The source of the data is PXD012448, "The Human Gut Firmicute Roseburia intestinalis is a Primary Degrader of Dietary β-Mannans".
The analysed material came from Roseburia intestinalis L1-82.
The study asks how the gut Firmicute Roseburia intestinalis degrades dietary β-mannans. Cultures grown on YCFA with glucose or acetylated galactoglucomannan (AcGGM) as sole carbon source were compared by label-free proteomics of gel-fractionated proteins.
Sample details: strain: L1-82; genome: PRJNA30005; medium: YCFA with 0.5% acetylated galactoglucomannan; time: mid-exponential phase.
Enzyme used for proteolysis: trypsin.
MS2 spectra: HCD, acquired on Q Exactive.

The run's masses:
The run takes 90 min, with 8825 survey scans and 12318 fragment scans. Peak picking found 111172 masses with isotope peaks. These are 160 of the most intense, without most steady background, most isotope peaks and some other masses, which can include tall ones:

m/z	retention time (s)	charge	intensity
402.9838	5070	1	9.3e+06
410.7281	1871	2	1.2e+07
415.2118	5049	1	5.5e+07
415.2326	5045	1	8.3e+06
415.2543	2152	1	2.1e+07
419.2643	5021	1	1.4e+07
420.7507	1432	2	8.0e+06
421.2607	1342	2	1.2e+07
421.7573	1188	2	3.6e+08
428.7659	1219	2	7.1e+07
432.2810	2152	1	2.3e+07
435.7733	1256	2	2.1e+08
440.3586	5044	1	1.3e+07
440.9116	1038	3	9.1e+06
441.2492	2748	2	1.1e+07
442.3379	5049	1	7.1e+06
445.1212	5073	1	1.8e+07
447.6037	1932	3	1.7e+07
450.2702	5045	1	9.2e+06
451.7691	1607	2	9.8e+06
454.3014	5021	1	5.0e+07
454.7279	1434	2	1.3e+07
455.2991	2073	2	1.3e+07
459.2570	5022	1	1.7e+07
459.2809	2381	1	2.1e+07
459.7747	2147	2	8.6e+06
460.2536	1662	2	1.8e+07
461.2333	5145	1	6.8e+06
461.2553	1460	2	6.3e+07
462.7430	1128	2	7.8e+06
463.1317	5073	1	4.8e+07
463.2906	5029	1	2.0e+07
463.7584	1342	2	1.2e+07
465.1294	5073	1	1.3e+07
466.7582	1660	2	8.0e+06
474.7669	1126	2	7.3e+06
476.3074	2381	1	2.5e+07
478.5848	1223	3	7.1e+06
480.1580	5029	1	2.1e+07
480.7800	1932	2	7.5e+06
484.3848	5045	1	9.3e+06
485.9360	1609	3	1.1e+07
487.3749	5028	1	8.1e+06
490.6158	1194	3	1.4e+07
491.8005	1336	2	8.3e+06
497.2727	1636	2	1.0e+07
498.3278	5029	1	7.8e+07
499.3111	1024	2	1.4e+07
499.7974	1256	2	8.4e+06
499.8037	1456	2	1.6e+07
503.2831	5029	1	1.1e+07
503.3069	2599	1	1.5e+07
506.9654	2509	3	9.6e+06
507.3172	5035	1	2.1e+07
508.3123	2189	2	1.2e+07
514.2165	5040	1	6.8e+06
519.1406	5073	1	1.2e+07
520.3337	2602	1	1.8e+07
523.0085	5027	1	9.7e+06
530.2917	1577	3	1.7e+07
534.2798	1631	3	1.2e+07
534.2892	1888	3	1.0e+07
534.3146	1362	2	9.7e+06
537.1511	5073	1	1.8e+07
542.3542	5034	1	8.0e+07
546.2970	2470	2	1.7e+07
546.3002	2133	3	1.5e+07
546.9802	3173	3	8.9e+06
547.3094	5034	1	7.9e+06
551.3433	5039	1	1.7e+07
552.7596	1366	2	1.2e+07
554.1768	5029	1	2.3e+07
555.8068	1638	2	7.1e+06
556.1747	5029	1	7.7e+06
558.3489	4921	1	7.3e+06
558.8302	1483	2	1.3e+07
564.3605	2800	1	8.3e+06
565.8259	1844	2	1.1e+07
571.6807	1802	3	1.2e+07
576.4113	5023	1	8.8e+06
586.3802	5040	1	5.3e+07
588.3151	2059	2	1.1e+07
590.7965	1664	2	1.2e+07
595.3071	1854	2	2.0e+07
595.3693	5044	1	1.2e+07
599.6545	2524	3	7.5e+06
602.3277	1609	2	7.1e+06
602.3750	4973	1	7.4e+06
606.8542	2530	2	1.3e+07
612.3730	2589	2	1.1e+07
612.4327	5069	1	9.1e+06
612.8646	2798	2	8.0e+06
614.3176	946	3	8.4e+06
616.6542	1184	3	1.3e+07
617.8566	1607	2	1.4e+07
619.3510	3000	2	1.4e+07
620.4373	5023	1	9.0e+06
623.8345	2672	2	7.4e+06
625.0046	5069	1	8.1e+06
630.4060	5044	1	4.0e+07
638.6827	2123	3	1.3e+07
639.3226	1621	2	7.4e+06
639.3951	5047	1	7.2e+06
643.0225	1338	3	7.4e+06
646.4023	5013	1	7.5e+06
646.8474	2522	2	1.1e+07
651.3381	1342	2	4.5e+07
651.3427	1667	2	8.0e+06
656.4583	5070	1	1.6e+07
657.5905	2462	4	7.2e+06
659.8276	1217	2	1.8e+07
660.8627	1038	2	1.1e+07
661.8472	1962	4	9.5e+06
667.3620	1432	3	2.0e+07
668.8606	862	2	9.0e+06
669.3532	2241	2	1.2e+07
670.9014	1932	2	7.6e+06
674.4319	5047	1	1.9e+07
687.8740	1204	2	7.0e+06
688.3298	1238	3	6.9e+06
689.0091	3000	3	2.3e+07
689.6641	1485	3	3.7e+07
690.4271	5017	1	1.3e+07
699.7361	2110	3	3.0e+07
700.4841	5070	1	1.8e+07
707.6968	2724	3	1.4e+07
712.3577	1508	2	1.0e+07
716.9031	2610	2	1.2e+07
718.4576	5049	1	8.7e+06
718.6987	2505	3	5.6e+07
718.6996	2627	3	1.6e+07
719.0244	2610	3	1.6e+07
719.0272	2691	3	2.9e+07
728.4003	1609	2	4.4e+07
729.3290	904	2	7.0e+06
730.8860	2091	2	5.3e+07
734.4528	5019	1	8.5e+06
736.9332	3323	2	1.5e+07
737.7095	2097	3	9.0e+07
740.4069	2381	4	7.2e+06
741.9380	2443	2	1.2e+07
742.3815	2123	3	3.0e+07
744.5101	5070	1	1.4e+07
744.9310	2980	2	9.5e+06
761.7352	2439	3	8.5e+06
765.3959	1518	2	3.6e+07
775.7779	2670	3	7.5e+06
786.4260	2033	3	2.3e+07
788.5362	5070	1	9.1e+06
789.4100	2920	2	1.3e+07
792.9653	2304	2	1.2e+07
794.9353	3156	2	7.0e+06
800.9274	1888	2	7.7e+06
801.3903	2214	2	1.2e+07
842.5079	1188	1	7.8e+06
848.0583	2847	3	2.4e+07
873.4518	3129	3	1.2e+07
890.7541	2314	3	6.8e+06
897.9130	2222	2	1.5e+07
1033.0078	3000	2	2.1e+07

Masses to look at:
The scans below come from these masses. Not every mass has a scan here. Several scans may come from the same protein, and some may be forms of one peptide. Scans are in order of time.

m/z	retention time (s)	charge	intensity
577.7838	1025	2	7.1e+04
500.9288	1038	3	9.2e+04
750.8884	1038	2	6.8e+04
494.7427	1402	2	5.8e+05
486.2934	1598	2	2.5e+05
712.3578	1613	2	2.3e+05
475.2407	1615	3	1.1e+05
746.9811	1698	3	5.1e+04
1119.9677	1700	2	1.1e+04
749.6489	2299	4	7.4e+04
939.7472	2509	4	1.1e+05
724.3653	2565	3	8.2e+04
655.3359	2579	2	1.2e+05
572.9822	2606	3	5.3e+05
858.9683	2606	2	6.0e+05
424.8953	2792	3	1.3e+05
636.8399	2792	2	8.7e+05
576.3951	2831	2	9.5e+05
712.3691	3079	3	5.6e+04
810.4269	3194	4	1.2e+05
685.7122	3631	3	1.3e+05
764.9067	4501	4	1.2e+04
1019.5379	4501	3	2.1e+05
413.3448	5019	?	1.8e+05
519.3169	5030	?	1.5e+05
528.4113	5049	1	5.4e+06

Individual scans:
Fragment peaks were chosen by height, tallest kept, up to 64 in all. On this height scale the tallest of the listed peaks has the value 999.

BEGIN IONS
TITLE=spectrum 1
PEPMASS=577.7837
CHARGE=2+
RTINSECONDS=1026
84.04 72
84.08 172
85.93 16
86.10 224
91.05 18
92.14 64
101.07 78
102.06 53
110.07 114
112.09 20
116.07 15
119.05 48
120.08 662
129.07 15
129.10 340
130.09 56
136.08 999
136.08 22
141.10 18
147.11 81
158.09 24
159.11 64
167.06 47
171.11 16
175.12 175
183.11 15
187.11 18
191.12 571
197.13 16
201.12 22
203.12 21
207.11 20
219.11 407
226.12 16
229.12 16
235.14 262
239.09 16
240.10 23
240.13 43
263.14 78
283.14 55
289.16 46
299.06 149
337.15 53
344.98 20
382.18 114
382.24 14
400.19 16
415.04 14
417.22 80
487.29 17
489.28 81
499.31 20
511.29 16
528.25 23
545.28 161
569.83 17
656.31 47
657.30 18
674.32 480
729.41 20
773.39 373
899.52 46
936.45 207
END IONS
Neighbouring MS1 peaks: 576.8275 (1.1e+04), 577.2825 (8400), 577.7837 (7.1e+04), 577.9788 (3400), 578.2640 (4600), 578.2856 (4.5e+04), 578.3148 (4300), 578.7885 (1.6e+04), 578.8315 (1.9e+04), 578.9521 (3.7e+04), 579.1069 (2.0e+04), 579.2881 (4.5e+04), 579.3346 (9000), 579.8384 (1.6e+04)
Ion assignments: 175.12 = y1+ | 289.16 = y2+ | 417.22 = y3+ | 545.28 = y4+ | 674.32 = y5+ | 773.39 = y6+ | 936.45 = y7+ | 219.11 = b2+ | 382.18 = b3+ | 158.09 = y1-NH3+ | 400.19 = y3-NH3+ | 528.25 = y4-NH3+ | 656.31 = y5-H2O+ | 657.30 = y5-NH3+ | 191.12 = a2+ | 201.12 = int VE-CO | 229.12 = int VE | 235.14 = int YV-CO | 263.14 = int YV | 84.04 = immonium E-H2O | 101.07 = immonium Q | 102.06 = immonium E | 112.09 = immonium R-NH3 | 120.08 = immonium F | 136.08 = immonium Y
Proposed sequence: AFYVEQQNR
Confidence: secure
Protein: Glucose-6-phosphate isomerase (pgi, C7GBK3)

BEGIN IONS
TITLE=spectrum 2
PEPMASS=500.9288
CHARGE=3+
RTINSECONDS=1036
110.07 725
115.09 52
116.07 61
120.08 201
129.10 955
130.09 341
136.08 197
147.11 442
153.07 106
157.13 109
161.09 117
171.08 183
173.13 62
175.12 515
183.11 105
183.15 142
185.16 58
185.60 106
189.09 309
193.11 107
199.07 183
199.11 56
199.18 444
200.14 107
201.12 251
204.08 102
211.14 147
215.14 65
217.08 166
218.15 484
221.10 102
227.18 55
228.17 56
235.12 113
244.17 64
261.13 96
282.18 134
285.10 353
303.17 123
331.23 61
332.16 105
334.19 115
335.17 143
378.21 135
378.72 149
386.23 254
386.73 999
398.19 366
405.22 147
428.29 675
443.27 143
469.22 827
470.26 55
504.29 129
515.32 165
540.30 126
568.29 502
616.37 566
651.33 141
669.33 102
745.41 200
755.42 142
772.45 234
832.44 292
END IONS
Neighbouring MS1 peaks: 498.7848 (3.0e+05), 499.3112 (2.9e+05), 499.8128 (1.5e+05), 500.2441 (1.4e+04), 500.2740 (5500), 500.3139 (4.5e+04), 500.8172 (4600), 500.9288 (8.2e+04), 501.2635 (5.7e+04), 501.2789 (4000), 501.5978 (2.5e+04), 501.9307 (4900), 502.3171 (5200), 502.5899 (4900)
Ion assignments: 147.11 = y1+ | 218.15 = y2+ | 331.23 = y3+ | 428.29 = y4+ | 515.32 = y5+ | 616.37 = y6+ | 745.41 = y7+ | 832.44 = y8+ | 285.10 = b2+ | 398.19 = b3+ | 469.22 = b4+ | 235.12 = b4++ | 568.29 = b5+ | 669.33 = b6+ | 335.17 = b6++ | 129.10 = y1-H2O+ | 130.09 = y1-NH3+ | 200.14 = y2-H2O+ | 201.12 = y2-NH3+ | 221.10 = b2-CH4SO+ | 334.19 = b3-CH4SO+ | 405.22 = b4-CH4SO+ | 504.29 = b5-CH4SO+ | 651.33 = b6-H2O+ | 540.30 = a5+ | 161.09 = int TS-CO | 171.08 = int TS-H2O | 183.15 = int PL-CO | 189.09 = int TS | 199.07 = int SE-H2O | 211.14 = int PL | 217.08 = int SE | 261.13 = int M[Oxidation]I | 282.18 = int PLA | 332.16 = int M[Oxidation]IA | 110.07 = immonium H
Proposed sequence: HM[Oxidation]IAVTSETSPLAK
Confidence: secure
Protein: Glucose-6-phosphate isomerase (pgi, C7GBK3)

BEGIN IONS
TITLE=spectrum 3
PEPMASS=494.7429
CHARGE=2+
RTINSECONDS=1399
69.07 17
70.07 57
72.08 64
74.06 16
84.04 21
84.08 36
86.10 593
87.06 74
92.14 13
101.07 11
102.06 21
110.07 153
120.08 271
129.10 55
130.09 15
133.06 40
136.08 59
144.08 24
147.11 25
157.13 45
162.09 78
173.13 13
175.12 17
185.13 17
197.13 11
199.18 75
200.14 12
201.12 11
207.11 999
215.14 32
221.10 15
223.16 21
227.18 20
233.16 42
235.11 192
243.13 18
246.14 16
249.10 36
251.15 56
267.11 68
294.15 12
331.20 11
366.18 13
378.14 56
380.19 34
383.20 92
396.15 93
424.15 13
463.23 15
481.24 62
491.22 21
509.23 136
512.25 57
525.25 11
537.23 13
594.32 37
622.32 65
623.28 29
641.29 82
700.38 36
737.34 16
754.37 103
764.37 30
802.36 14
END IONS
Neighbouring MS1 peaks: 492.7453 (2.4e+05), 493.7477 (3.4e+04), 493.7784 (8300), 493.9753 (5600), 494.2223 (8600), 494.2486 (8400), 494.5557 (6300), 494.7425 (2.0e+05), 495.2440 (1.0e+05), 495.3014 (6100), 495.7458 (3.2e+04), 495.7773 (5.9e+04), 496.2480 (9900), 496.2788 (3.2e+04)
Ion assignments: 133.06 = y1+ | 246.14 = y2+ | 383.20 = y3+ | 512.25 = y4+ | 641.29 = y5+ | 754.37 = y6+ | 235.11 = b2+ | 366.18 = y3-NH3+ | 623.28 = y5-H2O+ | 737.34 = y6-NH3+ | 207.11 = a2+ | 215.14 = int IE-CO | 223.16 = int HL-CO | 243.13 = int IE | 249.10 = int EH-H2O | 251.15 = int HL | 267.11 = int EH | 378.14 = int EEH-H2O | 380.19 = int EHL | 396.15 = int EEH | 509.23 = int IEEH | 84.04 = immonium E-H2O | 86.10 = immonium L/I | 87.06 = immonium N | 102.06 = immonium E | 110.07 = immonium H | 120.08 = immonium F
Proposed sequence: SFIEEHLN
Confidence: secure
Protein: Thioredoxin (trxA_2, A0A173V960)

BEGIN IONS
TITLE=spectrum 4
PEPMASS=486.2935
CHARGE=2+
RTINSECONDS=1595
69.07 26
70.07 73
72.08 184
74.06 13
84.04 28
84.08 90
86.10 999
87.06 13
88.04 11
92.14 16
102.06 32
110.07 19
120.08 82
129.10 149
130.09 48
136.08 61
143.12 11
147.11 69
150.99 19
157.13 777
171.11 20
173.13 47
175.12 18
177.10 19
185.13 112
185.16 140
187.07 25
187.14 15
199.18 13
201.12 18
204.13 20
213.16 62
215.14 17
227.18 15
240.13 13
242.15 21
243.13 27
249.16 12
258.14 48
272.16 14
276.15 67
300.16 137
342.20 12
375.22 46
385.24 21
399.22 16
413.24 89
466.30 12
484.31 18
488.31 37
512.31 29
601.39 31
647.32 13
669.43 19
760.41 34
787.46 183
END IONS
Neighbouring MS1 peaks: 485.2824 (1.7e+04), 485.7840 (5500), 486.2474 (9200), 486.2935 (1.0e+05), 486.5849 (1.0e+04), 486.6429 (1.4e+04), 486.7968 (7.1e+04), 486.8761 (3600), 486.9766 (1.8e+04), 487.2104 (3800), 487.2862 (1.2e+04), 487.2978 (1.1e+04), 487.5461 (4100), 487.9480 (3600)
Ion assignments: 147.11 = y1+ | 276.15 = y2+ | 375.22 = y3+ | 488.31 = y4+ | 601.39 = y5+ | 787.46 = y7+ | 185.13 = b2+ | 242.15 = b3+ | 129.10 = y1-H2O+ | 130.09 = y1-NH3+ | 258.14 = y2-H2O+ | 157.13 = a2+ | 143.12 = int IG-CO | 171.11 = int IG | 185.16 = int LV-CO | 187.07 = int GE | 199.18 = int IL-CO | 213.16 = int LV | 215.14 = int EI-CO | 227.18 = int IL | 243.13 = int EI | 300.16 = int IGE | 342.20 = int LVE | 413.24 = int IGEI | 72.08 = immonium V | 84.04 = immonium E-H2O | 84.08 = immonium K-NH3 | 86.10 = immonium L/I | 102.06 = immonium E
Proposed sequence: AIGEILVEK
Confidence: secure
Protein: Inositol-1-monophosphatase (suhB, C7GE56)

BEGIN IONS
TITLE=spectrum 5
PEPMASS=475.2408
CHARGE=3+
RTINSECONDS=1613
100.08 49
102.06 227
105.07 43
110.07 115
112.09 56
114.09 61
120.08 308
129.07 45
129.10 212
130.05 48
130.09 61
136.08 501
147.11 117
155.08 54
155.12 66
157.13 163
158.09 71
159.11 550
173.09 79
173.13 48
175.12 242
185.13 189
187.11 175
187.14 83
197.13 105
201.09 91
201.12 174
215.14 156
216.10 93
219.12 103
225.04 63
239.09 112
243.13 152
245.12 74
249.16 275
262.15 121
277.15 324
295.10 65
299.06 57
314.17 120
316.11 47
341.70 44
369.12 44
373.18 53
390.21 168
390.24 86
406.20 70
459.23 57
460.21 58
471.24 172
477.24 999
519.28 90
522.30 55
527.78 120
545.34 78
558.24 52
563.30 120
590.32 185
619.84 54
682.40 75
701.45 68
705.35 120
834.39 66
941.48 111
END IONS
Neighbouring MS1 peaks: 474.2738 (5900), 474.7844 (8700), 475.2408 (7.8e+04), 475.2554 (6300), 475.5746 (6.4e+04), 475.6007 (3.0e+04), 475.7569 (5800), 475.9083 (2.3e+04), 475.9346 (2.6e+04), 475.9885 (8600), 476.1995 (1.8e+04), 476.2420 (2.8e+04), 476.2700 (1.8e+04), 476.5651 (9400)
Ion assignments: 175.12 = y1+ | 262.15 = y2+ | 390.21 = y3+ | 477.24 = y4+ | 705.35 = y6+ | 277.15 = b2+ | 390.24 = b3+ | 519.28 = b4+ | 590.32 = b5+ | 834.39 = b7+ | 158.09 = y1-NH3+ | 245.12 = y2-NH3+ | 373.18 = y3-NH3+ | 459.23 = y4-H2O+ | 460.21 = y4-NH3+ | 249.16 = a2+ | 173.09 = int EA-CO | 173.13 = int IS-CO | 201.09 = int EA | 201.12 = int IS | 215.14 = int LE-CO | 216.10 = int SQ | 243.13 = int LE | 314.17 = int LEA | 316.11 = int AED | 406.20 = int YLE | 102.06 = immonium E | 112.09 = immonium R-NH3 | 136.08 = immonium Y
Proposed sequence: IYLEAEDISQSR
Confidence: secure
Protein: Uncharacterized protein (RIL182_02928, C7GAD6)

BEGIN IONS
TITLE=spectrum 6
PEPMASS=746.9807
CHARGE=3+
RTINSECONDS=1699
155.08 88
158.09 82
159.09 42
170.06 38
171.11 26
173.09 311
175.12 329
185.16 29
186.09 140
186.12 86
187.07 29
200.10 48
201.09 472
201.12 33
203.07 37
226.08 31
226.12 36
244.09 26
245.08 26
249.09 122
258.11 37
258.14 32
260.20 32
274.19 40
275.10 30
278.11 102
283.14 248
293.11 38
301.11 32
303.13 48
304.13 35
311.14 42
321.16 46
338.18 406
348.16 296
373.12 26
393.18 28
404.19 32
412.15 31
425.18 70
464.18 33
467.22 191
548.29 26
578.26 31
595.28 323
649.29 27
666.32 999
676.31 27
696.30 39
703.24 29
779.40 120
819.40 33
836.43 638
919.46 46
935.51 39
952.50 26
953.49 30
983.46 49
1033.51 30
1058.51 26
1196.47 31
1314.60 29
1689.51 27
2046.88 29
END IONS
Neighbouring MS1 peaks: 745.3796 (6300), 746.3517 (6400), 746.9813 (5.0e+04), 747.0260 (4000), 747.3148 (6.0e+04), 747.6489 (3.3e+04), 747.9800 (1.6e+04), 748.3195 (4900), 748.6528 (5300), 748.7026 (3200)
Ion assignments: 175.12 = y1+ | 338.18 = y2+ | 467.22 = y3+ | 595.28 = y4+ | 666.32 = y5+ | 779.40 = y6+ | 836.43 = y7+ | 983.46 = y8+ | 201.09 = b2+ | 348.16 = b3+ | 696.30 = b6+ | 158.09 = y1-NH3+ | 321.16 = y2-NH3+ | 578.26 = y4-NH3+ | 649.29 = y5-NH3+ | 819.40 = y7-NH3+ | 919.46 = y8-CH4SO+ | 1033.51 = y9-CH4SO+ | 173.09 = a2+ | 171.11 = int GL | 186.09 = int NA | 187.07 = int AD | 200.10 = int AQ | 203.07 = int DS | 226.08 = int EN-H2O | 244.09 = int EN | 245.08 = int DE | 258.11 = int QE | 275.10 = int EY-H2O | 278.11 = int YN | 283.14 = int FY-CO | 293.11 = int EY | 301.11 = int NAD | 311.14 = int FY | 425.18 = int FYN | 464.18 = int YNAD
Proposed sequence: AEFYNADSDENM[Oxidation]GLAQEYR
Confidence: secure
Protein: Thioredoxin (trxA_2, A0A173V960)

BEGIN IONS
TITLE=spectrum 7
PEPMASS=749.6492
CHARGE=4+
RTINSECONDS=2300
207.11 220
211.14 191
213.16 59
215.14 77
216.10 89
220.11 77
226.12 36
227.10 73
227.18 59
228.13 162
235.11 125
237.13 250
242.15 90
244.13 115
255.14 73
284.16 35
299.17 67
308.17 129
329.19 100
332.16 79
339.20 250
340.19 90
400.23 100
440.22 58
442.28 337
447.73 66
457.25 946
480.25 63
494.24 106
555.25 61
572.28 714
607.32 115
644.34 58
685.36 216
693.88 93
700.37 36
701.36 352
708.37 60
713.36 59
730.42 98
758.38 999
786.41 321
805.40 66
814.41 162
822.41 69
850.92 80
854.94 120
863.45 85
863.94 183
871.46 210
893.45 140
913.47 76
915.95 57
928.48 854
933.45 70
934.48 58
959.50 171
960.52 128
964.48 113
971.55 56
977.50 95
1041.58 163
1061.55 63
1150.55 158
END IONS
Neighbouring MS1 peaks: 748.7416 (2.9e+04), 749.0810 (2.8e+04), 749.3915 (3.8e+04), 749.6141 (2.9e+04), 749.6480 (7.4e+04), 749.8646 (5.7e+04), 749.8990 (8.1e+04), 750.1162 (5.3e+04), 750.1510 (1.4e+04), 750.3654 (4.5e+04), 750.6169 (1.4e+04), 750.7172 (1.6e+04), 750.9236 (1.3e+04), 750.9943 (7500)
Ion assignments: 329.19 = y3+ | 442.28 = y4+ | 644.34 = y6+ | 701.36 = y7+ | 758.38 = y8+ | 871.46 = y9+ | 928.48 = y10+ | 1041.58 = y11+ | 237.13 = b2+ | 308.17 = b3+ | 494.24 = b5+ | 607.32 = b6+ | 708.37 = b7+ | 822.41 = b8+ | 893.45 = b9+ | 964.48 = b10+ | 1150.55 = b12+ | 713.36 = b14++ | 814.41 = b16++ | 863.94 = b17++ | 913.47 = b18++ | 977.50 = b19++ | 255.14 = y2-NH3+ | 805.40 = b16-H2O++ | 854.94 = b17-H2O++ | 215.14 = int IT | 216.10 = int TN | 228.13 = int VQ | 242.15 = int QI | 299.17 = int QIG
Proposed sequence: VHAGEITNAAGEKFTTVVQIGIGGSDLGPR with an M+1 precursor
Confidence: secure
Protein: Glucose-6-phosphate isomerase (pgi, C7GBK3)

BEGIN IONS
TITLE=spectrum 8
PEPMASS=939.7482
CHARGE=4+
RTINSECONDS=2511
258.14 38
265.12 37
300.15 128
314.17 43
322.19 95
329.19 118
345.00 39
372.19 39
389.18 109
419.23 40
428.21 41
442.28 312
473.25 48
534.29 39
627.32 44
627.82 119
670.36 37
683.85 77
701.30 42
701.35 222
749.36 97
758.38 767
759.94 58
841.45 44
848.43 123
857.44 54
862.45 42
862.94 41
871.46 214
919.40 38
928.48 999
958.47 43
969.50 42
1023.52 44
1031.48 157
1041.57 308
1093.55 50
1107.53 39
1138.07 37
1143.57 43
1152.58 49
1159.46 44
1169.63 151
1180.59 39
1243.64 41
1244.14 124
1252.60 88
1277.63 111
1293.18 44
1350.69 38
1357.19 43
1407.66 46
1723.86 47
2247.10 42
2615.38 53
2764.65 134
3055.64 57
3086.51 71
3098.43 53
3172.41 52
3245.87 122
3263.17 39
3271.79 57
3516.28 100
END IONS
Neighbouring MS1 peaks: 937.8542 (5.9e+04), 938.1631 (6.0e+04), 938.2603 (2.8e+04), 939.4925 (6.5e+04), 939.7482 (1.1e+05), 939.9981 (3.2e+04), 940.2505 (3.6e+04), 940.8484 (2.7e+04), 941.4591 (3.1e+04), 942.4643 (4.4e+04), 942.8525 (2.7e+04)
Ion assignments: 329.19 = y3+ | 442.28 = y4+ | 701.35 = y7+ | 758.38 = y8+ | 871.46 = y9+ | 928.48 = y10+ | 1041.57 = y11+ | 1169.63 = y12+ | 300.15 = b3+ | 534.29 = b10++ | 627.32 = b12++ | 683.85 = b13++ | 1723.86 = b17+ | 862.45 = b17++ | 1143.57 = b22++ | 1243.64 = b24++ | 1293.18 = b25++ | 1357.19 = b26++ | 1152.58 = y12-NH3+ | 372.19 = b7-NH3++ | 841.45 = b8-H2O+ | 258.14 = int EK | 627.82 = b12++ 13C | 1244.14 = b24++ 13C
Proposed sequence: IADFANKVHAGEITNAAGEKFTTVVQIGIGGSDLGPR with an M+2 precursor
Confidence: probable
Protein: Glucose-6-phosphate isomerase (pgi, C7GBK3)

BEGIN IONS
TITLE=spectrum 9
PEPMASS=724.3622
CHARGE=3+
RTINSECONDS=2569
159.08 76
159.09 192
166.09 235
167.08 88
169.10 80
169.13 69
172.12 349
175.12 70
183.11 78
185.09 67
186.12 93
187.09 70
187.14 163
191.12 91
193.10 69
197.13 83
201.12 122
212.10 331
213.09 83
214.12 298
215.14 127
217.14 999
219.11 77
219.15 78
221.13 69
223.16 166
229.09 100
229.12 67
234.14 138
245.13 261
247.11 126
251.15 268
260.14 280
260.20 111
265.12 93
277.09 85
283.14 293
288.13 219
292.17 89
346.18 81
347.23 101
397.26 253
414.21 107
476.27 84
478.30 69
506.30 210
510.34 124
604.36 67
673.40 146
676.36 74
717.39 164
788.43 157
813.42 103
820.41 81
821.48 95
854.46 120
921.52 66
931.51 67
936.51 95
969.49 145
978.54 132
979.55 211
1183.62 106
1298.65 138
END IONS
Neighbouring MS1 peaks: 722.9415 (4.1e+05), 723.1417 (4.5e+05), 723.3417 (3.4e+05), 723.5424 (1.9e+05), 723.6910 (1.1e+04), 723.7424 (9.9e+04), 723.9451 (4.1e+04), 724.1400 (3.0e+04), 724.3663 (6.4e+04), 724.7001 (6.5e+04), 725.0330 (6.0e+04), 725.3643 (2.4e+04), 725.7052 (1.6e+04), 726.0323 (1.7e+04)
Ion assignments: 234.14 = y2+ | 347.23 = y3+ | 476.27 = y4+ | 604.36 = y5+ | 854.46 = y7+ | 969.49 = y8+ | 1183.62 = y10+ | 1298.65 = y11+ | 820.41 = y14++ | 245.13 = b2+ | 346.18 = b3+ | 217.14 = a2+ | 159.09 = immonium W
Proposed sequence: MITWNNLDTLDSYKELSK
Confidence: secure
Protein: Glucose-6-phosphate isomerase (pgi, C7GBK3)

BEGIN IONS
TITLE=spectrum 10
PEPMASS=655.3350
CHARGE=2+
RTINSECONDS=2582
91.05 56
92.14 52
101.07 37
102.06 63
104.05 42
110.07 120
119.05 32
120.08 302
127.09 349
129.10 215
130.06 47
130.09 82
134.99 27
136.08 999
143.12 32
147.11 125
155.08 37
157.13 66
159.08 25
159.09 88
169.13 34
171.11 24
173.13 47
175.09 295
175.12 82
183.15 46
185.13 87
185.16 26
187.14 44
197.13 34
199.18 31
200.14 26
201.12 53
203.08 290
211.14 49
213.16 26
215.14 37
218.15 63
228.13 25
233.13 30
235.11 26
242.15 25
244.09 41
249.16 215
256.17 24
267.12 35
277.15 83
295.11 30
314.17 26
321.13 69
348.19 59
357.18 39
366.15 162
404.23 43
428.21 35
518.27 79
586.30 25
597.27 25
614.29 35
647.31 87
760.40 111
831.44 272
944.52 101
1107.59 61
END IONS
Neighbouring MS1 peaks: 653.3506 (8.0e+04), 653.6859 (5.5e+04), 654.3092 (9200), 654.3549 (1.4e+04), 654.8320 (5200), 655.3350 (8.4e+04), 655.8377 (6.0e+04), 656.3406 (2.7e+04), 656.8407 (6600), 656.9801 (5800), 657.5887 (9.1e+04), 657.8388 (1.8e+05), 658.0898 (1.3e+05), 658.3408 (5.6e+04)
Ion assignments: 147.11 = y1+ | 218.15 = y2+ | 404.23 = y3+ | 518.27 = y4+ | 647.31 = y5+ | 760.40 = y6+ | 831.44 = y7+ | 944.52 = y8+ | 1107.59 = y9+ | 203.08 = b2+ | 366.15 = b3+ | 129.10 = y1-H2O+ | 130.09 = y1-NH3+ | 200.14 = y2-H2O+ | 201.12 = y2-NH3+ | 175.09 = a2+ | 157.13 = int LA-CO | 185.13 = int LA | 244.09 = int EN | 249.16 = int YL-CO | 267.12 = int MY-CO | 277.15 = int YL | 295.11 = int MY | 314.17 = int ALE | 348.19 = int YLA | 357.18 = int LEN | 428.21 = int ALEN | 102.06 = immonium E | 104.05 = immonium M | 136.08 = immonium Y | 159.09 = immonium W
Proposed sequence: AMYLALENWAK
Confidence: secure
Protein: Glucose-6-phosphate isomerase (pgi, C7GBK3)

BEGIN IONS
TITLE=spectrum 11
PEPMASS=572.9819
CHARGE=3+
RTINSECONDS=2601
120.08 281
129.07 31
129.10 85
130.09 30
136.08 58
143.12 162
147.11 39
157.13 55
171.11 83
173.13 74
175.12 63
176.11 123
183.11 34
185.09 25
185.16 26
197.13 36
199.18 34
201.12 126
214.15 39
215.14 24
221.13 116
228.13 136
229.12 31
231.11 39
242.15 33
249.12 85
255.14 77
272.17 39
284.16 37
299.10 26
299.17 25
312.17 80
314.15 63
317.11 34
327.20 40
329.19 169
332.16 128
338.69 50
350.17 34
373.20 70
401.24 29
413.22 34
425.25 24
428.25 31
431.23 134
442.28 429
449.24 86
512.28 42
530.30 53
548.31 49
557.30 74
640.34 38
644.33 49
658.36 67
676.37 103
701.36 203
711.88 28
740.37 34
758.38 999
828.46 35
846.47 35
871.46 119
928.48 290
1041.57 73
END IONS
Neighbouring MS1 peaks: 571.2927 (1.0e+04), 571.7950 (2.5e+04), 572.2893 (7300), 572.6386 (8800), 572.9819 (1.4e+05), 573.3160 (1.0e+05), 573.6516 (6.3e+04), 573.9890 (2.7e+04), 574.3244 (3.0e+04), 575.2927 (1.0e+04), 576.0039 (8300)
Ion assignments: 175.12 = y1+ | 272.17 = y2+ | 329.19 = y3+ | 442.28 = y4+ | 557.30 = y5+ | 644.33 = y6+ | 701.36 = y7+ | 758.38 = y8+ | 871.46 = y9+ | 928.48 = y10+ | 1041.57 = y11+ | 249.12 = b2+ | 350.17 = b3+ | 449.24 = b4+ | 548.31 = b5+ | 676.37 = b6+ | 846.47 = b8+ | 255.14 = y2-NH3+ | 312.17 = y3-NH3+ | 425.25 = y4-NH3+ | 740.37 = y8-H2O+ | 512.28 = y11-H2O++ | 231.11 = b2-H2O+ | 332.16 = b3-H2O+ | 431.23 = b4-H2O+ | 530.30 = b5-H2O+ | 658.36 = b6-H2O+ | 828.46 = b8-H2O+ | 221.13 = a2+ | 143.12 = int IG-CO | 171.11 = int IG | 173.13 = int TV-CO | 183.11 = int TV-H2O | 201.12 = int TV | 214.15 = int QI-CO | 228.13 = int VQ | 229.12 = int DL | 242.15 = int QI | 299.17 = int QIG | 317.11 = int GGSD | 327.20 = int VVQ | 401.24 = int TTVV | 428.25 = int TVVQ | 120.08 = immonium F
Proposed sequence: FTTVVQIGIGGSDLGPR
Confidence: secure
Protein: Glucose-6-phosphate isomerase (pgi, C7GBK3)

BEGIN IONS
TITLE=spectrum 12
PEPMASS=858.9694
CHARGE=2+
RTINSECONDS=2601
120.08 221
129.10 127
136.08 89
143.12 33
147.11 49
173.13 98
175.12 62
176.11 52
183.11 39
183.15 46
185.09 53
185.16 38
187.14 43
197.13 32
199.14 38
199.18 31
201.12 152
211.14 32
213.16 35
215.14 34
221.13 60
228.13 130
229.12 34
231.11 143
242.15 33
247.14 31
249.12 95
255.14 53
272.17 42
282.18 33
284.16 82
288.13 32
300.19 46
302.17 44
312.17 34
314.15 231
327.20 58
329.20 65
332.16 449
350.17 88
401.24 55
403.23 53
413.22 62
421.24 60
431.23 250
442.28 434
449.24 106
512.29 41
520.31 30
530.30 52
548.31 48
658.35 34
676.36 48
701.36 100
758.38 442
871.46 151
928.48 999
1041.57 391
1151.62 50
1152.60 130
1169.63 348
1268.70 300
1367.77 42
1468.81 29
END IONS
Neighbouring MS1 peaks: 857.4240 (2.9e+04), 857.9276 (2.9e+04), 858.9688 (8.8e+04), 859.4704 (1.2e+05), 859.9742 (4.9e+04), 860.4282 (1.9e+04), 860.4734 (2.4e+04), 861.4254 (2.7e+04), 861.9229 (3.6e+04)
Same neutral mass as scan 11, in a different charge state and at about the same time. Shared peaks include scan 11's y2+, y3+, y4+, y7+, y8+, y9+, y10+ and y11+.
Ion assignments: 175.12 = y1+ | 272.17 = y2+ | 329.20 = y3+ | 442.28 = y4+ | 701.36 = y7+ | 758.38 = y8+ | 871.46 = y9+ | 928.48 = y10+ | 1041.57 = y11+ | 1169.63 = y12+ | 1268.70 = y13+ | 1367.77 = y14+ | 1468.81 = y15+ | 249.12 = b2+ | 350.17 = b3+ | 449.24 = b4+ | 548.31 = b5+ | 676.36 = b6+ | 255.14 = y2-NH3+ | 312.17 = y3-NH3+ | 512.29 = y11-H2O++ | 1151.62 = y12-H2O+ | 1152.60 = y12-NH3+ | 231.11 = b2-H2O+ | 332.16 = b3-H2O+ | 431.23 = b4-H2O+ | 530.30 = b5-H2O+ | 221.13 = a2+ | 421.24 = a4+ | 520.31 = a5+ | 173.13 = int TV-CO | 183.11 = int TV-H2O | 199.14 = int VV | 201.12 = int TV | 228.13 = int VQ | 229.12 = int DL | 242.15 = int QI | 282.18 = int TVV-H2O | 284.16 = int TTV-H2O | 300.19 = int TVV | 302.17 = int TTV | 327.20 = int VVQ | 401.24 = int TTVV | 120.08 = immonium F
Proposed sequence: FTTVVQIGIGGSDLGPR
Confidence: secure
Protein: Glucose-6-phosphate isomerase (pgi, C7GBK3)

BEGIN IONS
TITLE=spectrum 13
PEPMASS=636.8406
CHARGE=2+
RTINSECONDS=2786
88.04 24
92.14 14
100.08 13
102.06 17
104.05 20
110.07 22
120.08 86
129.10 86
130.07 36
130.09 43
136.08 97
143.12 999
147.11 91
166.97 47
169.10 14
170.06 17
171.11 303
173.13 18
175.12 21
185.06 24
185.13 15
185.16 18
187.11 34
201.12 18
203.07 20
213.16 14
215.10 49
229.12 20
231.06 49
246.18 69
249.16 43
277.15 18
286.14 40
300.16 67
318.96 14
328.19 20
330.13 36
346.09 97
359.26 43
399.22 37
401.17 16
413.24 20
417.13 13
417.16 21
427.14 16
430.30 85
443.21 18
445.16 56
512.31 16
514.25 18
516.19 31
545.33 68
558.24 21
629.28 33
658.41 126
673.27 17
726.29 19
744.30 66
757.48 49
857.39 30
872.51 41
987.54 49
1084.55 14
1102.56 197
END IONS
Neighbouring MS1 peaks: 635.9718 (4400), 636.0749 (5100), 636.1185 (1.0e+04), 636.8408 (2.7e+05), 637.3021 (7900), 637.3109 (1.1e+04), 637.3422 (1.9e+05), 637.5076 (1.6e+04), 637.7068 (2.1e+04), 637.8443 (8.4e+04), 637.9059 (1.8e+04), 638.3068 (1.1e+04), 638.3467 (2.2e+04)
Ion assignments: 147.11 = y1+ | 246.18 = y2+ | 359.26 = y3+ | 430.30 = y4+ | 545.33 = y5+ | 658.41 = y6+ | 757.48 = y7+ | 872.51 = y8+ | 987.54 = y9+ | 1102.56 = y10+ | 171.11 = b2+ | 286.14 = b3+ | 401.17 = b4+ | 516.19 = b5+ | 129.10 = y1-H2O+ | 130.09 = y1-NH3+ | 1084.55 = y10-H2O+ | 143.12 = a2+ | 185.13 = int AL | 185.16 = int VL-CO | 187.11 = int VD-CO | 201.12 = int LD-CO | 203.07 = int DD-CO | 213.16 = int VL | 215.10 = int VD | 229.12 = int LD | 231.06 = int DD | 300.16 = int LDA | 328.19 = int DVL | 330.13 = int VDD | 346.09 = int DDD | 399.22 = int VLDA | 413.24 = int LDAL | 443.21 = int DDVL | 445.16 = int VDDD | 88.04 = immonium D
Proposed sequence: AVDDDVLDALVK
Confidence: secure
Protein: Glucose-6-phosphate isomerase (pgi, C7GBK3)

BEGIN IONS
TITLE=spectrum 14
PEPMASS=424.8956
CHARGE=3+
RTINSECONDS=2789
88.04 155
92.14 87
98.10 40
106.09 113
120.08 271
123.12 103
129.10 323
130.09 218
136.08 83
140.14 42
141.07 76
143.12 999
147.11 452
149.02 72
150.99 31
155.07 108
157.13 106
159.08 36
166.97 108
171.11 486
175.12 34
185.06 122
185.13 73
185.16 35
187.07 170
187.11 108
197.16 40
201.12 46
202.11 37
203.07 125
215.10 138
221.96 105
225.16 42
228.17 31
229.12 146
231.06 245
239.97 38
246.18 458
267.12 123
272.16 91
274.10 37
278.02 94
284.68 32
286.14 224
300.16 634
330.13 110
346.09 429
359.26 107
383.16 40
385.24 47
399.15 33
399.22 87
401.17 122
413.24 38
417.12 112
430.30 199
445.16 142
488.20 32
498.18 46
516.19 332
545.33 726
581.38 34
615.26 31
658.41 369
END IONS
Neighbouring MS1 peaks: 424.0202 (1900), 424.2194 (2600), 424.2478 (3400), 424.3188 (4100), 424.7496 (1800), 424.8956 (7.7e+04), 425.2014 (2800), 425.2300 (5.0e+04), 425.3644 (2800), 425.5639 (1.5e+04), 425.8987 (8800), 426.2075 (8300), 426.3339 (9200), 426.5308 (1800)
The same neutral mass as scan 13, at another charge and at about the same time. Shared peaks include that scan's b4+, b5+, y1+, y2+, y3+, y4+, y5+ and y6+.
Ion assignments: 147.11 = y1+ | 246.18 = y2+ | 359.26 = y3+ | 430.30 = y4+ | 545.33 = y5+ | 658.41 = y6+ | 171.11 = b2+ | 286.14 = b3+ | 401.17 = b4+ | 516.19 = b5+ | 615.26 = b6+ | 129.10 = y1-H2O+ | 130.09 = y1-NH3+ | 228.17 = y2-H2O+ | 383.16 = b4-H2O+ | 498.18 = b5-H2O+ | 143.12 = a2+ | 488.20 = a5+ | 157.13 = int AL-CO | 159.08 = int DA-CO | 185.13 = int AL | 187.07 = int DA | 187.11 = int VD-CO | 201.12 = int LD-CO | 203.07 = int DD-CO | 215.10 = int VD | 229.12 = int LD | 231.06 = int DD | 300.16 = int LDA | 330.13 = int VDD | 346.09 = int DDD | 399.22 = int VLDA | 413.24 = int LDAL | 445.16 = int VDDD | 88.04 = immonium D
Proposed sequence: AVDDDVLDALVK
Confidence: secure
Protein: Glucose-6-phosphate isomerase (pgi, C7GBK3)

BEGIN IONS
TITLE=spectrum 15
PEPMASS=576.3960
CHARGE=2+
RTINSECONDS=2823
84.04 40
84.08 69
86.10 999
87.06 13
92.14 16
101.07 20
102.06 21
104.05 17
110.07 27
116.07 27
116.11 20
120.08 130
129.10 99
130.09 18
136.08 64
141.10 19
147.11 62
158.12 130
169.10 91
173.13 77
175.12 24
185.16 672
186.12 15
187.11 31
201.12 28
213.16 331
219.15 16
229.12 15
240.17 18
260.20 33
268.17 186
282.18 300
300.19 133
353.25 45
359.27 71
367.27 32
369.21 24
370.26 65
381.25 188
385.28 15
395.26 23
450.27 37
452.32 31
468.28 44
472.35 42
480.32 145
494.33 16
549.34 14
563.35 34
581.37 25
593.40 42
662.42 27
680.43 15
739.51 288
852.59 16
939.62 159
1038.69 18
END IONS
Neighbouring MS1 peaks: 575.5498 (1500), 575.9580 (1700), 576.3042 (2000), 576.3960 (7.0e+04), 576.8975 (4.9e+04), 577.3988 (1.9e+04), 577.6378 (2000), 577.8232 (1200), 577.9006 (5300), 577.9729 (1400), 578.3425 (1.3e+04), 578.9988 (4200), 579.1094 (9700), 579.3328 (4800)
Ion assignments: 147.11 = y1+ | 260.20 = y2+ | 359.27 = y3+ | 472.35 = y4+ | 739.51 = y7+ | 370.26 = y7++ | 852.59 = y8+ | 939.62 = y9+ | 1038.69 = y10+ | 213.16 = b2+ | 300.19 = b3+ | 581.37 = b6+ | 680.43 = b7+ | 129.10 = y1-H2O+ | 130.09 = y1-NH3+ | 282.18 = b3-H2O+ | 395.26 = b4-H2O+ | 563.35 = b6-H2O+ | 662.42 = b7-H2O+ | 185.16 = a2+ | 141.10 = int PA-CO | 169.10 = int PA | 173.13 = int SI-CO | 187.11 = int VS | 201.12 = int SI | 268.17 = int PAV | 369.21 = int SIPA | 381.25 = int IPAV | 480.32 = int PAVIV | 593.40 = int PAVIVL | 84.08 = immonium K-NH3 | 86.10 = immonium L/I
Proposed sequence: IVSIPAVIVLK
Confidence: secure
Protein: Thioredoxin (trxA_2, A0A173V960)

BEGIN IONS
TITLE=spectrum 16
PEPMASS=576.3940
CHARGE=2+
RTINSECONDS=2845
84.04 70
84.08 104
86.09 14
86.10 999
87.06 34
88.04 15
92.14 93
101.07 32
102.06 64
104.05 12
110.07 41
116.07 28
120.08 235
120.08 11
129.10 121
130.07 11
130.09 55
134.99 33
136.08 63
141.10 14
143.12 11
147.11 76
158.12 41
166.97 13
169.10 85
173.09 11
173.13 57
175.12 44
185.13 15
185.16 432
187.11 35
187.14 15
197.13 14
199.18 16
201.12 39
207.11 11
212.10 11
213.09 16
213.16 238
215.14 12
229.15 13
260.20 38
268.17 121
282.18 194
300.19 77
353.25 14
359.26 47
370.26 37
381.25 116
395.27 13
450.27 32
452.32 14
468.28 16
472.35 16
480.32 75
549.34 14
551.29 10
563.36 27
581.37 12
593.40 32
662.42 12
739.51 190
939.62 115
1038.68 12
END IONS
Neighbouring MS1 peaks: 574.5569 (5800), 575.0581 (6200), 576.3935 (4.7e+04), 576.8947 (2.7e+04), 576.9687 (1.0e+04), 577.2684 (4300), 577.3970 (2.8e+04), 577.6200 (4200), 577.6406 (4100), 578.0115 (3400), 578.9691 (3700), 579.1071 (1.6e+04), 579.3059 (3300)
The same precursor as scan 15 and at about the same time. The peaks in common include that scan's y1+, y2+, y3+, y4+, y7+, y7++, y9+ and y10+.
Ion assignments: 147.11 = y1+ | 260.20 = y2+ | 359.26 = y3+ | 472.35 = y4+ | 739.51 = y7+ | 370.26 = y7++ | 939.62 = y9+ | 1038.68 = y10+ | 213.16 = b2+ | 300.19 = b3+ | 581.37 = b6+ | 129.10 = y1-H2O+ | 130.09 = y1-NH3+ | 282.18 = b3-H2O+ | 395.27 = b4-H2O+ | 563.36 = b6-H2O+ | 662.42 = b7-H2O+ | 185.16 = a2+ | 141.10 = int PA-CO | 169.10 = int PA | 173.13 = int SI-CO | 187.11 = int VS | 201.12 = int SI | 268.17 = int PAV | 381.25 = int IPAV | 480.32 = int PAVIV | 593.40 = int PAVIVL | 84.08 = immonium K-NH3 | 86.10 = immonium L/I
Proposed sequence: IVSIPAVIVLK
Confidence: secure
Protein: Thioredoxin (trxA_2, A0A173V960)

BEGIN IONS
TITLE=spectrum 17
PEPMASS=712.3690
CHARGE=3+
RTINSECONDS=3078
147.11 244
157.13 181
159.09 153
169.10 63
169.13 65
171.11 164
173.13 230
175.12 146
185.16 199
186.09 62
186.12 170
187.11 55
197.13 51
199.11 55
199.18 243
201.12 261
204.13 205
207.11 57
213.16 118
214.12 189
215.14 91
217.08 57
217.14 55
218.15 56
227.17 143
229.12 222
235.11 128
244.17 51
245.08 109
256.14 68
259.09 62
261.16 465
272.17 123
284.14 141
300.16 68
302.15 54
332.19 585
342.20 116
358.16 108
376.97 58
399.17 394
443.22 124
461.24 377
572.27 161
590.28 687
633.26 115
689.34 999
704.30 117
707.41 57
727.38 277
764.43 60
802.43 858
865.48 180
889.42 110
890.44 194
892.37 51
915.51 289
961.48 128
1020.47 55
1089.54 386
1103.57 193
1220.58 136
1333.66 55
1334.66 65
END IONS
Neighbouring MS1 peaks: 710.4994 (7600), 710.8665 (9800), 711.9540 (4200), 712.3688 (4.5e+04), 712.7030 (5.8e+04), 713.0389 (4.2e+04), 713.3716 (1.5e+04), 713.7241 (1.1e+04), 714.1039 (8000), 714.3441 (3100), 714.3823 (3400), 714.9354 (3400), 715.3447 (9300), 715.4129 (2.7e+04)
Ion assignments: 147.11 = y1+ | 204.13 = y2+ | 261.16 = y3+ | 332.19 = y4+ | 461.24 = y5+ | 590.28 = y6+ | 689.34 = y7+ | 802.43 = y8+ | 915.51 = y9+ | 1103.57 = y11+ | 201.12 = b2+ | 727.38 = b6+ | 890.44 = b7+ | 961.48 = b8+ | 1089.54 = b10+ | 1220.58 = b11+ | 1333.66 = b12+ | 186.12 = y2-H2O+ | 187.11 = y2-NH3+ | 443.22 = y5-H2O+ | 572.27 = y6-H2O+ | 173.13 = a2+ | 185.16 = int LV-CO | 186.09 = int AGG | 199.18 = int LL-CO | 207.11 = int YA-CO | 213.16 = int LV | 227.17 = int LL | 229.12 = int VE | 235.11 = int YA | 256.14 = int PW-CO | 259.09 = int EE | 284.14 = int PW | 302.15 = int GML | 342.20 = int LVE | 358.16 = int VEE | 399.17 = int PWD | 633.26 = int PWDYA | 704.30 = int PWDYAA | 159.09 = immonium W | 1334.66 = b12+ 13C
Proposed sequence: SLKPWDYAAGMLLVEEAGGK
Confidence: secure
Protein: Inositol-1-monophosphatase (suhB, C7GE56)

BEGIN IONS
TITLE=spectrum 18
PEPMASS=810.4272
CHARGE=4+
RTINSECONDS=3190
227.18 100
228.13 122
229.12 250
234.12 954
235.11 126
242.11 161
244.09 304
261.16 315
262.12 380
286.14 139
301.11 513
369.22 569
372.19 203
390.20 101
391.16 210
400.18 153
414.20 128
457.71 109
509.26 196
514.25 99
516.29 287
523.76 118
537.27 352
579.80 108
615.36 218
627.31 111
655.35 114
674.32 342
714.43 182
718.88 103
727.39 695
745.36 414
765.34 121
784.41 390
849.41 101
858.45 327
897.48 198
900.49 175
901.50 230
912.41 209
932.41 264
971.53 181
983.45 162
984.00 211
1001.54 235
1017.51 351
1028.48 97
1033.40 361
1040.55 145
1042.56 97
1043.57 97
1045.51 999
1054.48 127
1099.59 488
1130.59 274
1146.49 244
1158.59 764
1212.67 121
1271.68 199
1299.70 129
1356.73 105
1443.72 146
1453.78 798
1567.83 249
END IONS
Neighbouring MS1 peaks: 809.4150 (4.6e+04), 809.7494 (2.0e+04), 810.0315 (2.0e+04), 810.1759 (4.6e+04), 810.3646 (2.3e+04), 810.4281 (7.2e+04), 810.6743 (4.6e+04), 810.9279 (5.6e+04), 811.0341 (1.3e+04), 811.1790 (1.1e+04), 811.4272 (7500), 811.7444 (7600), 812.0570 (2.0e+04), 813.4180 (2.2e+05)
Ion assignments: 261.16 = y2+ | 390.20 = y3+ | 537.27 = y4+ | 674.32 = y5+ | 745.36 = y6+ | 858.45 = y7+ | 971.53 = y8+ | 1042.56 = y9+ | 1099.59 = y10+ | 1212.67 = y11+ | 1299.70 = y12+ | 1356.73 = y13+ | 1453.78 = y14+ | 727.39 = y14++ | 1567.83 = y15+ | 784.41 = y15++ | 984.00 = y19++ | 1040.55 = y20++ | 262.12 = b2+ | 391.16 = b3+ | 932.41 = b9+ | 1045.51 = b10+ | 1158.59 = b11+ | 579.80 = b11++ | 1271.68 = b12+ | 1443.72 = b14+ | 372.19 = y3-H2O+ | 718.88 = y14-NH3++ | 414.20 = b8-H2O++ | 457.71 = b9-H2O++ | 1028.48 = b10-NH3+ | 514.25 = b10-H2O++ | 234.12 = a2+ | 1017.51 = a10+ | 1130.59 = a11+ | 227.18 = int II | 228.13 = int QV | 242.11 = int PGS | 244.09 = int DQ | 286.14 = int IGD | 301.11 = int GDQ | 400.18 = int GDQV | 1043.57 = y9+ 13C
Proposed sequence: NFEGGRPSSIIIGDQVNPGSLGALLAHFENK with an M+1 precursor
Confidence: secure
Protein: Glucose-6-phosphate isomerase (pgi, C7GBK3)

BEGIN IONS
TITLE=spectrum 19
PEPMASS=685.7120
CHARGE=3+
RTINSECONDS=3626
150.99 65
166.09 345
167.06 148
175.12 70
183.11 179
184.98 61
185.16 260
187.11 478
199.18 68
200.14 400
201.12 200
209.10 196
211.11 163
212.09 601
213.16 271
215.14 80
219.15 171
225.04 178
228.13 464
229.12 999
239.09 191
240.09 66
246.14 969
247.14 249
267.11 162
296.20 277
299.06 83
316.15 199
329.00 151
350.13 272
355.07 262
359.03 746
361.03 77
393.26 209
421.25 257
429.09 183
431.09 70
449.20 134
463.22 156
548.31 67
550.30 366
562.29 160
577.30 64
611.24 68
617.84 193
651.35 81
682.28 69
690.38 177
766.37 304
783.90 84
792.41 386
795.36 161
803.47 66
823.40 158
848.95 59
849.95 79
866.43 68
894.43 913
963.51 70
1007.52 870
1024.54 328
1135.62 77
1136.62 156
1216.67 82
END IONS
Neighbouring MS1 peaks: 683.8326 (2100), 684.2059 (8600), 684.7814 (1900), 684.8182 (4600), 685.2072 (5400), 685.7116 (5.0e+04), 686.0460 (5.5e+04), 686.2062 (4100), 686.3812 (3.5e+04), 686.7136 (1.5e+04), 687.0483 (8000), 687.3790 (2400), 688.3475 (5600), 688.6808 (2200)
Ion assignments: 246.14 = y2+ | 213.16 = b2+ | 421.25 = b4+ | 550.30 = b5+ | 651.35 = b6+ | 766.37 = b7+ | 823.40 = b8+ | 894.43 = b9+ | 1007.52 = b10+ | 1135.62 = b11+ | 617.84 = b12++ | 792.41 = b15++ | 848.95 = b16++ | 228.13 = y2-H2O+ | 229.12 = y2-NH3+ | 1216.67 = b12-H2O+ | 783.90 = b15-NH3++ | 185.16 = a2+ | 393.26 = a4+ | 866.43 = a9+ | 209.10 = int AH | 219.15 = int VF-CO | 247.14 = int VF | 267.11 = int HE | 316.15 = int SDL | 350.13 = int FSD | 449.20 = int VFSD | 463.22 = int FSDL
Proposed sequence: VLAHETDGALKVFSDLLNI
Confidence: secure
Protein: Glucose-6-phosphate isomerase (pgi, C7GBK3)

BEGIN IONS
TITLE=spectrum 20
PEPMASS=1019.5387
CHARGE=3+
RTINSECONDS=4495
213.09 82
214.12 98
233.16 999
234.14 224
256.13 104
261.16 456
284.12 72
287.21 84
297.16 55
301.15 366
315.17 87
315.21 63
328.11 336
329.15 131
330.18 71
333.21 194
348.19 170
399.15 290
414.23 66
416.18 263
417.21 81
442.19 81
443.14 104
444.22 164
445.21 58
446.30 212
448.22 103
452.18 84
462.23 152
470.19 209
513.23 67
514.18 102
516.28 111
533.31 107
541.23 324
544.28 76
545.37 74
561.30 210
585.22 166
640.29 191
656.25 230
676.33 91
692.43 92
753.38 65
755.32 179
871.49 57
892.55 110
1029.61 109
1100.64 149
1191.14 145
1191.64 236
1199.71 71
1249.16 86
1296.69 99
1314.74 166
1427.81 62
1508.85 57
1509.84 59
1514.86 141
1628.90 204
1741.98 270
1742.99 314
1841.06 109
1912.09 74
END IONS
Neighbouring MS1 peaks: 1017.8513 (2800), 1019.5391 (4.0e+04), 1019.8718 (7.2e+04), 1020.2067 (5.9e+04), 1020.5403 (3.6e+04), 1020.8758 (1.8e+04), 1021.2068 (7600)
Ion assignments: 234.14 = y2+ | 333.21 = y3+ | 446.30 = y4+ | 545.37 = y5+ | 692.43 = y6+ | 892.55 = y8+ | 1029.61 = y9+ | 1100.64 = y10+ | 1199.71 = y11+ | 1314.74 = y12+ | 1427.81 = y13+ | 1514.86 = y14+ | 1628.90 = y15+ | 1741.98 = y16+ | 871.49 = y16++ | 1841.06 = y17+ | 1912.09 = y18+ | 1191.14 = y23++ | 261.16 = b2+ | 348.19 = b3+ | 462.23 = b4+ | 561.30 = b5+ | 676.33 = b6+ | 315.21 = y3-H2O+ | 330.18 = b3-H2O+ | 444.22 = b4-H2O+ | 445.21 = b4-NH3+ | 544.28 = b5-NH3+ | 233.16 = a2+ | 533.31 = a5+ | 213.09 = int DP | 214.12 = int NV | 297.16 = int ISN-H2O | 301.15 = int SNV | 315.17 = int ISN | 328.11 = int DPD | 329.15 = int NVD | 399.15 = int PDDA | 414.23 = int ISNV | 416.18 = int SNVD | 443.14 = int DPDD | 470.19 = int PDDAA | 541.23 = int PDDAAA | 1191.64 = y23++ 13C | 1742.99 = y16+ 13C
Proposed sequence: FISNVDPDDAAAVLNSIDVAHSIFVLVSK
Confidence: secure
Protein: Glucose-6-phosphate isomerase (pgi, C7GBK3)

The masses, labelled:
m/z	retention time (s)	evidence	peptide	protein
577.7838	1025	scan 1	AFYVEQQNR	pgi
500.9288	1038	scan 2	HM[Oxidation]IAVTSETSPLAK	pgi
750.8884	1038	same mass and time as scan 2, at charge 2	HM[Oxidation]IAVTSETSPLAK	pgi
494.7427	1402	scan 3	SFIEEHLN	Thioredoxin (A0A173V960)
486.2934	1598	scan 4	AIGEILVEK	suhB
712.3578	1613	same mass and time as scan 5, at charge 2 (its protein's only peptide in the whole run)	IYLEAEDISQSR	Uncharacterized protein (C7GAD6) (rests on one peptide)
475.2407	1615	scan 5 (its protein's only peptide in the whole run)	IYLEAEDISQSR	Uncharacterized protein (C7GAD6) (rests on one peptide)
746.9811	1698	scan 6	AEFYNADSDENM[Oxidation]GLAQEYR	Thioredoxin (A0A173V960)
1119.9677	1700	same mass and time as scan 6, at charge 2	AEFYNADSDENM[Oxidation]GLAQEYR	Thioredoxin (A0A173V960)
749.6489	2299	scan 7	VHAGEITNAAGEKFTTVVQIGIGGSDLGPR with an M+1 precursor	pgi
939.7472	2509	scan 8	IADFANKVHAGEITNAAGEKFTTVVQIGIGGSDLGPR with an M+2 precursor	pgi
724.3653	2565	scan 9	MITWNNLDTLDSYKELSK	pgi
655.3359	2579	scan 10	AMYLALENWAK	pgi
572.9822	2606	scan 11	FTTVVQIGIGGSDLGPR	pgi
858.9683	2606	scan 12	FTTVVQIGIGGSDLGPR	pgi
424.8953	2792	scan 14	AVDDDVLDALVK	pgi
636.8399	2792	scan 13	AVDDDVLDALVK	pgi
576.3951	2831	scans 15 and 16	IVSIPAVIVLK	Thioredoxin (A0A173V960)
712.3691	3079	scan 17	SLKPWDYAAGMLLVEEAGGK	suhB
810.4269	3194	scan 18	NFEGGRPSSIIIGDQVNPGSLGALLAHFENK with an M+1 precursor	pgi
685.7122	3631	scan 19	VLAHETDGALKVFSDLLNI	pgi
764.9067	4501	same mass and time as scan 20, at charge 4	FISNVDPDDAAAVLNSIDVAHSIFVLVSK	pgi
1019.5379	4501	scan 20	FISNVDPDDAAAVLNSIDVAHSIFVLVSK	pgi
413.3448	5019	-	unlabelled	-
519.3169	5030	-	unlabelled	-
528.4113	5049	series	probably a PEG-type polymer or detergent, one of a series 44.026 Da apart in neutral mass	-

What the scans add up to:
- Scans 1, 2, 7, 8, 9, 10, 11, 12, 13, 14, 18, 19 and 20: 11 peptides of Glucose-6-phosphate isomerase (pgi, C7GBK3). These scans cover residues 22-39, 77-88, 138-194, 205-233, 261-274, 471-501 and 529-547 of its 547 residues.
- Scans 3, 6, 15 and 16: 3 peptides of Thioredoxin (trxA_2, A0A173V960). These scans cover residues 48-77 and 96-103 of its 103 residues.
- Scans 4 and 17: 2 peptides of Inositol-1-monophosphatase (suhB, C7GE56). These scans cover residues 204-223 and 246-254 of its 256 residues.